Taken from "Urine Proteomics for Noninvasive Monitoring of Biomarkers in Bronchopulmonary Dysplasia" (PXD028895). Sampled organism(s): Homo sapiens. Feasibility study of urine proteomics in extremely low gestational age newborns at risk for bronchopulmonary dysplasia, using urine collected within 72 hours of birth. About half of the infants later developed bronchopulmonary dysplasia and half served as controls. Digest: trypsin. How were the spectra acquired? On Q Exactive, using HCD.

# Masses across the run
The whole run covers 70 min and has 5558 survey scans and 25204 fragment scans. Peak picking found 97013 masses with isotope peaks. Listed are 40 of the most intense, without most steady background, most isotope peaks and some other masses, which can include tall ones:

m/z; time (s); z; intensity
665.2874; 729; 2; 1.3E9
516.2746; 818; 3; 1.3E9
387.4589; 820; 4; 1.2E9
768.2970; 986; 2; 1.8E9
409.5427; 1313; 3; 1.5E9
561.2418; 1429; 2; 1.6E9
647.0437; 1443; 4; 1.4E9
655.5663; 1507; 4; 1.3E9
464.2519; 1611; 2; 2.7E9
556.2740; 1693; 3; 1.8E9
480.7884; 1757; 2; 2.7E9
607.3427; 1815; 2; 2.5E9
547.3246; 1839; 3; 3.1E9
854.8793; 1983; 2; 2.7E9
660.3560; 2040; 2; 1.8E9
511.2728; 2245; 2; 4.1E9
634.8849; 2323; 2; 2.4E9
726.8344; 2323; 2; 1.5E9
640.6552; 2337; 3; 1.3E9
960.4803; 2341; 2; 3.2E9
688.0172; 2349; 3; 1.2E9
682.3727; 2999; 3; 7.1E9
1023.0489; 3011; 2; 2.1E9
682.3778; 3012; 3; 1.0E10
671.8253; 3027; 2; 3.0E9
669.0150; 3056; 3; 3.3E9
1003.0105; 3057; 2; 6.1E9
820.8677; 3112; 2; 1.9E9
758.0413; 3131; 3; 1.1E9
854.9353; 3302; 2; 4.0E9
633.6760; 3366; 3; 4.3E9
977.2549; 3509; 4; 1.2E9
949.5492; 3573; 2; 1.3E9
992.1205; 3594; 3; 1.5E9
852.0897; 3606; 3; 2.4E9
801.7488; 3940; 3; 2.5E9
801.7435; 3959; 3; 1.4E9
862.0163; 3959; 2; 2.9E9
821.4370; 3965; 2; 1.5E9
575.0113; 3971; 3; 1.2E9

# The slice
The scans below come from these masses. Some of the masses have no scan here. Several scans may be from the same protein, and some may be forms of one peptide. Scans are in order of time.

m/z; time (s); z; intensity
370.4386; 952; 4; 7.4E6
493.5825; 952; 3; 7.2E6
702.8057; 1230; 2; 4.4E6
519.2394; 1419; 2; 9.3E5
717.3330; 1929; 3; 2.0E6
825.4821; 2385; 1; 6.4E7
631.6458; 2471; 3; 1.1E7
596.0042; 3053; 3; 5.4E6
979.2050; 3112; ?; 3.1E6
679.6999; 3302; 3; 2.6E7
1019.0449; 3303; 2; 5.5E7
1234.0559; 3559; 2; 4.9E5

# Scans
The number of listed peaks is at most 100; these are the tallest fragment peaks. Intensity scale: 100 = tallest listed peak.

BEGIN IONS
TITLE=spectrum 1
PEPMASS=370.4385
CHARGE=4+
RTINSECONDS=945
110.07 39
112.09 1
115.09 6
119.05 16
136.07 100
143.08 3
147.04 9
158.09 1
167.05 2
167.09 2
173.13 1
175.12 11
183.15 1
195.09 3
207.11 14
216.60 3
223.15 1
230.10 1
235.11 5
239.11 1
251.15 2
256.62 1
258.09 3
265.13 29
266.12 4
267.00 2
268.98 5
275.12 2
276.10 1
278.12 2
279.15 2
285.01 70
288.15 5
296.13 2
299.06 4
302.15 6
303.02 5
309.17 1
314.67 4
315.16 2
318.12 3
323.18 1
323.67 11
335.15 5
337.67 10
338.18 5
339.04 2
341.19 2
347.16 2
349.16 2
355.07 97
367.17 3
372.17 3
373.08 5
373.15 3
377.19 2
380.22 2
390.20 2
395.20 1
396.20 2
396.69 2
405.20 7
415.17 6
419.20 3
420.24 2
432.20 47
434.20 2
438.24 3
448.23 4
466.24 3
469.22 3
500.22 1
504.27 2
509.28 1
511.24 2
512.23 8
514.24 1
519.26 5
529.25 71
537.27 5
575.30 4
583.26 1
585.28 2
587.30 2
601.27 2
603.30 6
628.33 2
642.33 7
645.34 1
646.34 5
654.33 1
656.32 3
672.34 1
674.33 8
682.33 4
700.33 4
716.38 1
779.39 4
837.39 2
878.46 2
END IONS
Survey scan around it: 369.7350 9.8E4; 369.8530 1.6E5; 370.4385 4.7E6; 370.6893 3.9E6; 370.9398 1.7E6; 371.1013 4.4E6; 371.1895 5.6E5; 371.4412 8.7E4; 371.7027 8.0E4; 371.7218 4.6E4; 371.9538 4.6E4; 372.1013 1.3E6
Fragment matches: 175.12 [y1 +R], 335.15 [y2 +C(+57.02)], 432.20 [y3 +P], 216.60 [y3++], 529.25 [y4 +P], 265.13 [y4++], 642.33 [y5 +L], 779.39 [y6 +H], 390.20 [y6++], 878.46 [y7 +V], 587.30 [y10++ +GHT], 235.11 [b2 +YA], 500.22 [b5 +AGH], 601.27 [b6 +T], 700.33 [b7 +V], 837.39 [b8 +H], 419.20 [b8++], 158.09 [y1-NH3], 318.12 [y2-NH3], 415.17 [y3-NH3], 511.24 [y4-H2O], 512.23 [y4-NH3], 256.62 [y4-NH3++], 583.26 [b6-H2O], 682.33 [b7-H2O], 207.11 [a2], 672.34 [a7], 115.09 [int AA-CO], 143.08 [int AA], 167.09 [int GH-CO], 195.09 [int GH], 223.15 [int HL-CO], 230.10 [int PC(+57.02)-CO], 239.11 [int HT], 251.15 [int HL], 258.09 [int PC(+57.02)], 266.12 [int AGH], 278.12 [int GHT-H2O], 296.13 [int GHT], 338.18 [int HTV], 367.17 [int AGHT], 395.20 [int GHTV], 110.07 [imm. H], 112.09 [imm. R-NH3], 136.07 [imm. Y]
Call: YAAGHTVHLPPC(+57.02)R
Match probability: 0.99
Next best: n/a
Protein: Fibulin-2 (FBLN2, P98095)

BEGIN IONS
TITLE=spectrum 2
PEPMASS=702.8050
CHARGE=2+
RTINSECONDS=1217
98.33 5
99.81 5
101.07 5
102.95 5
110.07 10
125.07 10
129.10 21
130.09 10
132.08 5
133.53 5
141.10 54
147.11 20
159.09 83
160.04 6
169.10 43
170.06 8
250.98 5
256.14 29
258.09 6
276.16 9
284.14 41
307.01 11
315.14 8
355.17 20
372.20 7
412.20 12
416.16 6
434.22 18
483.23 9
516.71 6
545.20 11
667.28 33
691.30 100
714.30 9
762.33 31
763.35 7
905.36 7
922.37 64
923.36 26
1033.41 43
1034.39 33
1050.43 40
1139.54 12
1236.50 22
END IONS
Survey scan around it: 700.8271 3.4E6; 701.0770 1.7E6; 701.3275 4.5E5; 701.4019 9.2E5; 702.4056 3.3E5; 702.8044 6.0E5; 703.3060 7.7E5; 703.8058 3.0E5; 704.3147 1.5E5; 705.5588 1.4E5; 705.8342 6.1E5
Fragment matches: 147.11 [y1 +K], 276.16 [y2 +E], 434.22 [y4 +SA], 691.30 [y6 +PC(+57.02)], 762.33 [y7 +A], 922.37 [y8 +C(+57.02)], 1050.43 [y9 +Q], 1236.50 [y10 +W], 667.28 [y11++ +P], 169.10 [b2 +AP], 355.17 [b3 +W], 483.23 [b4 +Q], 714.30 [b6 +C(+57.02)A], 129.10 [y1-H2O], 130.09 [y1-NH3], 905.36 [y8-NH3], 1033.41 [y9-NH3], 516.71 [y9-H2O++], 141.10 [a2], 256.14 [int PW-CO], 258.09 [int PC(+57.02)], 284.14 [int PW], 315.14 [int WQ], 412.20 [int PWQ], 416.16 [int APC(+57.02)S], 545.20 [int PC(+57.02)SAE], 101.07 [imm. Q], 159.09 [imm. W]
Call: APWQC(+57.02)APC(+57.02)SAEK
Match probability: 0.99
Next best: n/a
Protein: Insulin-like growth factor-binding protein 1 (IGFBP1, P08833)

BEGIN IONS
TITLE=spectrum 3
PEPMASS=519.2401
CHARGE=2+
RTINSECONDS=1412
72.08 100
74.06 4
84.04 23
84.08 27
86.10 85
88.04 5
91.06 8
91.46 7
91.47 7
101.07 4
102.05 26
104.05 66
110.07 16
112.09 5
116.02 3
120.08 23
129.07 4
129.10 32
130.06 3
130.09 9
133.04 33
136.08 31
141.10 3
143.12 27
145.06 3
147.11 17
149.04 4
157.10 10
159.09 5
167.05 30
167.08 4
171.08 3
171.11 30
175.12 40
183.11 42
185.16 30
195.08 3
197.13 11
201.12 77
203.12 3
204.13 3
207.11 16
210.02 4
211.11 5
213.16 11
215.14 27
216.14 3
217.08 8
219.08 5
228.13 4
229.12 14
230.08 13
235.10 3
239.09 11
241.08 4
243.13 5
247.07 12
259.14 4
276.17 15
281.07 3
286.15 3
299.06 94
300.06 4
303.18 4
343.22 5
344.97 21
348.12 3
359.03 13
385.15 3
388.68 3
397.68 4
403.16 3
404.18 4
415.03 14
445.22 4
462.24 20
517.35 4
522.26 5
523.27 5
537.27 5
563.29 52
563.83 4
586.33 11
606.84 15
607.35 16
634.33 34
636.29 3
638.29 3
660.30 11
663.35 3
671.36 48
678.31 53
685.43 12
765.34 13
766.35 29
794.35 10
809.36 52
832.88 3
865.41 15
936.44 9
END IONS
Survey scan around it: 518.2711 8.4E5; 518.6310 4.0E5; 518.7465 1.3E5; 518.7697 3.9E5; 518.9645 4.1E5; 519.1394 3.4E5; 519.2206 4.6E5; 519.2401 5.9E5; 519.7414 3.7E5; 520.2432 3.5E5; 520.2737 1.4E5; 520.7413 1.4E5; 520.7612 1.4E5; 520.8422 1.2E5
Fragment matches: 175.12 [y1 +R], 276.17 [y2 +T], 462.24 [y3 +W], 563.29 [y4 +T], 678.31 [y5 +D], 809.36 [y6 +M], 229.12 [b2 +EV], 259.14 [y2-NH3], 445.22 [y3-NH3], 660.30 [y5-H2O], 211.11 [b2-H2O], 102.05 [a1], 201.12 [a2], 348.12 [int MDT], 385.15 [int DTW-H2O], 403.16 [int DTW], 72.08 [imm. V], 74.06 [imm. T], 84.04 [imm. E-H2O], 88.04 [imm. D], 104.05 [imm. M], 112.09 [imm. R-NH3], 159.09 [imm. W]
Call: EVMDTWTR
Match probability: 0.99
Next best: n/a
Protein: Glutamyl aminopeptidase (ENPEP, Q07075)

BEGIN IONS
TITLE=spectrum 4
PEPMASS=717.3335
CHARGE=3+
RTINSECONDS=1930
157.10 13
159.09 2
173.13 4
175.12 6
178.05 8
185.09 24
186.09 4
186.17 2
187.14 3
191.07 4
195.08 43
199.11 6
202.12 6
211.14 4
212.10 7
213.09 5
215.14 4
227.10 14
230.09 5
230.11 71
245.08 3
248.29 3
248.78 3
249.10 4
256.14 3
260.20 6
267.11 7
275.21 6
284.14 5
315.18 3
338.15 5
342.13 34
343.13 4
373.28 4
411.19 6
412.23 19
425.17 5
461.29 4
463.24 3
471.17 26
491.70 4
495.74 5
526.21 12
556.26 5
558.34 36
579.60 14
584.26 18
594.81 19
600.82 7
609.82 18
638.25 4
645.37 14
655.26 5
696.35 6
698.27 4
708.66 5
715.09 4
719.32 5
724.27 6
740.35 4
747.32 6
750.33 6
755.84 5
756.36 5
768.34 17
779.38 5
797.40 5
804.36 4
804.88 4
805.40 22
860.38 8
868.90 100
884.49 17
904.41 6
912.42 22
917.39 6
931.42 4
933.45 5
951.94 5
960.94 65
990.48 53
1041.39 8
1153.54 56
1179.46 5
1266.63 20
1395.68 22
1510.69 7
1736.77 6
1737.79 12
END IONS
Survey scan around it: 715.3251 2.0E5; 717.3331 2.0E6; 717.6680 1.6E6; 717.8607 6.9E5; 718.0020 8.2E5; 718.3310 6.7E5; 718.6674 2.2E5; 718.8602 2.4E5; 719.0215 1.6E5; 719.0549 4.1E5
Fragment matches: 275.21 [y2 +KK], 461.29 [y3 +W], 558.34 [y4 +P], 645.37 [y5 +S], 805.40 [y6 +C(+57.02)], 990.48 [y8 +GQ], 495.74 [y8++], 1153.54 [y9 +Y], 1266.63 [y10 +L], 1395.68 [y11 +E], 1510.69 [y12 +D], 755.84 [y12++], 868.90 [y14++ +PE], 912.42 [y15++ +S], 960.94 [y16++ +P], 230.11 [b2 +TQ], 860.38 [y14-NH3++], 951.94 [y16-H2O++], 212.10 [b2-H2O], 213.09 [b2-NH3], 202.12 [a2], 157.10 [int PS-CO], 185.09 [int PS], 186.09 [int GQ], 199.11 [int PE-CO], 227.10 [int PE], 245.08 [int ED], 256.14 [int PW-CO], 284.14 [int PW], 315.18 [int WK], 342.13 [int PED], 411.19 [int PSPE], 412.23 [int PWK], 471.17 [int PEDE], 526.21 [int PSPED], 584.26 [int PEDEL], 655.26 [int PSPEDE], 159.09 [imm. W]
Call: TQPSPEDELYGQC(+57.02)SPWKK
Match probability: 0.99
Next best: n/a
Protein: Folate receptor gamma (FOLR3, P41439)

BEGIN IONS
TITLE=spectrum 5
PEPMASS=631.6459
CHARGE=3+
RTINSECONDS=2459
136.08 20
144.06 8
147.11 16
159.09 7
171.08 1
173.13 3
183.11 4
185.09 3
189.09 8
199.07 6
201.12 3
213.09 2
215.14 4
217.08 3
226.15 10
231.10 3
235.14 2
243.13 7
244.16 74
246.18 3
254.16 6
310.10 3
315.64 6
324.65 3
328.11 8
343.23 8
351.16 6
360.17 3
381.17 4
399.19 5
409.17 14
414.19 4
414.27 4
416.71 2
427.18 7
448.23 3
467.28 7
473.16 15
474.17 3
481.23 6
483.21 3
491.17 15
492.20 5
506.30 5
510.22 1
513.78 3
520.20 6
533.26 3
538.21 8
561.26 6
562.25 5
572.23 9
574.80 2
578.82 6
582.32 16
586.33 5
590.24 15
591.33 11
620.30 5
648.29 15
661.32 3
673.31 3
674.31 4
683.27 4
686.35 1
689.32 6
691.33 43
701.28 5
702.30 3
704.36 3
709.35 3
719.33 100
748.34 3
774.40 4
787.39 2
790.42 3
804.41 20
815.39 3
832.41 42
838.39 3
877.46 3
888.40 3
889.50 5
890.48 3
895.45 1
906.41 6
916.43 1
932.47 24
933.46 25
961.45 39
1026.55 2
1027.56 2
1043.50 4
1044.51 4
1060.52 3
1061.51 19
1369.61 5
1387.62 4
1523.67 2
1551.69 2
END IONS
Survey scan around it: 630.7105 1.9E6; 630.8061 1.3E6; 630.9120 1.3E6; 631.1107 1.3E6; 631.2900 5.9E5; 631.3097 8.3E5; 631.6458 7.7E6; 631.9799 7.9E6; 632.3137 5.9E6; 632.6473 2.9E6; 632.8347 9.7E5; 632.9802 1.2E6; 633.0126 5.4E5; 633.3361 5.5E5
Fragment matches: nothing assigned
Call: no reliable match

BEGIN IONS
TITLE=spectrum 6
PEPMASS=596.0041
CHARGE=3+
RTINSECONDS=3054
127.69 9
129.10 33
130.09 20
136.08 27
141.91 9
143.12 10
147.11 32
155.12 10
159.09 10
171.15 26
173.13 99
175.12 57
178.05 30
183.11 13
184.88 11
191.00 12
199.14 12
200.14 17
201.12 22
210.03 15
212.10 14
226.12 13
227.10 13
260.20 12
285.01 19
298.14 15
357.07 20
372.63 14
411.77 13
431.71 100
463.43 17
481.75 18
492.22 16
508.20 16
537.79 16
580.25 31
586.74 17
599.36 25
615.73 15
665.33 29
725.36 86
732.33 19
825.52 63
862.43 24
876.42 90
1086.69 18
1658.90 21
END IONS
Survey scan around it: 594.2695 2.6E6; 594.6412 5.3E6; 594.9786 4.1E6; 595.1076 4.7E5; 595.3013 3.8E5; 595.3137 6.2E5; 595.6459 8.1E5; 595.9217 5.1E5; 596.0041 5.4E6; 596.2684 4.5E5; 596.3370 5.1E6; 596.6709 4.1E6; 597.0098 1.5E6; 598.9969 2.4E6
Fragment matches: 175.12 [y1 +R], 599.36 [y5], 825.52 [y7 +LL], 725.36 [b6], 862.43 [b7 +H], 431.71 [b7++], 537.79 [b9++ +VL]
Call: RPDS(+27.99)LQHVLLPVLDR
Match probability: 0.15
Next best: (+27.99)-RPDSLQHVLLPVLDR 0.15
Protein: Complement factor D (CFD, P00746), if the peptide is right

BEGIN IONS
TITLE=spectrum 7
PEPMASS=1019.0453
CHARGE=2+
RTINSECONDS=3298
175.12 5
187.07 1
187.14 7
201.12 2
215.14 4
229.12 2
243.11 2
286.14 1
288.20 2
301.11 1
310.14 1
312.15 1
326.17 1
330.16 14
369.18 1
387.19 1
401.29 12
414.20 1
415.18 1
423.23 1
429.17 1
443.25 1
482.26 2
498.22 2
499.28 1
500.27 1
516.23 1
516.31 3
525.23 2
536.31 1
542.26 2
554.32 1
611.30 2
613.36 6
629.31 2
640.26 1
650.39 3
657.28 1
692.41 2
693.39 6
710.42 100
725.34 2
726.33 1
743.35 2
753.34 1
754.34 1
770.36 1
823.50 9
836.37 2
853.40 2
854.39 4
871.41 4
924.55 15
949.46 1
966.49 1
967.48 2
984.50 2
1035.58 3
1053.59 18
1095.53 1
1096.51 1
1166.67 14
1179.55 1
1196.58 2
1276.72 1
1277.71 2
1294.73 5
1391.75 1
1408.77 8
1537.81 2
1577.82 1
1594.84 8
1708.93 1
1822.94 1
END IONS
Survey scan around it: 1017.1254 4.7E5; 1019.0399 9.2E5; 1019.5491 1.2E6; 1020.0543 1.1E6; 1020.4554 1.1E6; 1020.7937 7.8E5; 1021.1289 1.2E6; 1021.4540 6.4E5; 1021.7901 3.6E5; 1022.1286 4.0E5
Fragment matches: 175.12 [y1 +R], 288.20 [y2 +L], 401.29 [y3 +L], 516.31 [y4 +D], 613.36 [y5 +P], 710.42 [y6 +P], 823.50 [y7 +L], 924.55 [y8 +T], 1053.59 [y9 +E], 1166.67 [y10 +L], 1294.73 [y11 +Q], 1408.77 [y12 +N], 1537.81 [y13 +E], 1594.84 [y14 +G], 1822.94 [y16 +DL], 215.14 [b2 +TL], 330.16 [b3 +D], 443.25 [b4 +L], 500.27 [b5 +G], 629.31 [b6 +E], 743.35 [b7 +N], 871.41 [b8 +Q], 984.50 [b9 +L], 499.28 [y4-NH3], 692.41 [y6-H2O], 693.39 [y6-NH3], 1035.58 [y9-H2O], 1276.72 [y11-H2O], 1277.71 [y11-NH3], 1391.75 [y12-NH3], 1577.82 [y14-NH3], 312.15 [b3-H2O], 482.26 [b5-H2O], 611.30 [b6-H2O], 725.34 [b7-H2O], 726.33 [b7-NH3], 853.40 [b8-H2O], 854.39 [b8-NH3], 966.49 [b9-H2O], 967.48 [b9-NH3], 1095.53 [b10-H2O], 1096.51 [b10-NH3], 1196.58 [b11-H2O], 187.14 [a2], 187.07 [int GE], 201.12 [int LD-CO], 229.12 [int LD], 243.11 [int NQ], 286.14 [int DLG], 301.11 [int GEN], 310.14 [int PPD], 326.17 [int PDL], 414.20 [int LGEN], 415.18 [int DLGE], 423.23 [int LPPD], 429.17 [int GENQ]
Call: TLDLGENQLETLPPDLLR
Match probability: 0.99
Next best: n/a
Protein: Leucine-rich alpha-2-glycoprotein (LRG1, P02750)

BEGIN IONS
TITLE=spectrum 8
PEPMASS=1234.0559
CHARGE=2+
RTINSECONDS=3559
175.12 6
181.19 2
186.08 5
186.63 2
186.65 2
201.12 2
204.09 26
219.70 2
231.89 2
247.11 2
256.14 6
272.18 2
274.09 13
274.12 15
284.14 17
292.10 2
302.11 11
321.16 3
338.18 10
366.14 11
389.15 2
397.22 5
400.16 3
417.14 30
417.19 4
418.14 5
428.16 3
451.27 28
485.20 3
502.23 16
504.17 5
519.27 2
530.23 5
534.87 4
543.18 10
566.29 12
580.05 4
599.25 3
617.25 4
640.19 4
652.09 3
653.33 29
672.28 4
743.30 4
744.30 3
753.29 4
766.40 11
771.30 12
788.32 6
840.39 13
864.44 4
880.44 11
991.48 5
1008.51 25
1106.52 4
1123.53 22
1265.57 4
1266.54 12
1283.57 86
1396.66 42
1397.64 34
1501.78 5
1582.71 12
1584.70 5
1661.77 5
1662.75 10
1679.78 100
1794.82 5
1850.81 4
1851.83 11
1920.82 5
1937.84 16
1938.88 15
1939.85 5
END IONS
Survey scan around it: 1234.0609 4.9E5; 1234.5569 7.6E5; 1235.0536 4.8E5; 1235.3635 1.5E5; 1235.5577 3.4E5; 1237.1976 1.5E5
Fragment matches: 175.12 [y1 +R], 338.18 [y2 +Y], 451.27 [y3 +L], 566.29 [y4 +D], 653.33 [y5 +S], 766.40 [y6 +L], 880.44 [y7 +N], 1008.51 [y8 +Q], 1123.53 [y9 +D], 1283.57 [y10 +C(+57.02)], 1396.66 [y11 +I], 1582.71 [y12 +W], 1679.78 [y13 +P], 840.39 [y13++], 1850.81 [y15 +GN], 302.11 [b3 +D(-18.01)GF], 417.14 [b4 +D], 530.23 [b5 +I], 617.25 [b6 +S], 788.32 [b8 +GN], 321.16 [y2-NH3], 991.48 [y8-NH3], 1106.52 [y9-NH3], 1265.57 [y10-H2O], 1266.54 [y10-NH3], 1661.77 [y13-H2O], 1662.75 [y13-NH3], 1920.82 [y16-NH3], 599.25 [b6-H2O], 771.30 [b8-NH3], 274.12 [a3], 389.15 [a4], 502.23 [a5], 201.12 [int IS], 256.14 [int PW-CO], 284.14 [int PW], 397.22 [int PWI], 672.28 [int PWIC(+57.02)D]
Call: D(-18.01)GFDISGNPWIC(+57.02)DQNLSDLYR
Match probability: 0.75
Next best: DGFD(-18.01)ISGNPWIC(+57.02)DQNLSDLYR 0.15
Protein: Leucine-rich alpha-2-glycoprotein (LRG1, P02750)

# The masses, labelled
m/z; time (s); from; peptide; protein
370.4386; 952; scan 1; YAAGHTVHLPPC(+57.02)R; FBLN2
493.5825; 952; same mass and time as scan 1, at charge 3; YAAGHTVHLPPC(+57.02)R; FBLN2
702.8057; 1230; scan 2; APWQC(+57.02)APC(+57.02)SAEK; IGFBP1
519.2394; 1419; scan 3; EVMDTWTR; ENPEP
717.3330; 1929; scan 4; TQPSPEDELYGQC(+57.02)SPWKK; FOLR3
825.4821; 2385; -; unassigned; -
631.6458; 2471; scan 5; unassigned; -
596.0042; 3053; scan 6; RPDS(+27.99)LQHVLLPVLDR (only a guess); CFD, if the peptide is right
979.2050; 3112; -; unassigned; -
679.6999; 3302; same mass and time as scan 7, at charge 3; TLDLGENQLETLPPDLLR; LRG1
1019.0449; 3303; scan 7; TLDLGENQLETLPPDLLR; LRG1
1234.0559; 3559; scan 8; D(-18.01)GFDISGNPWIC(+57.02)DQNLSDLYR (site uncertain); LRG1

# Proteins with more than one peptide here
- Scans 7 and 8: 2 peptides of Leucine-rich alpha-2-glycoprotein (LRG1, P02750). These scans cover residues 192-209 and 292-312 of its 347 residues.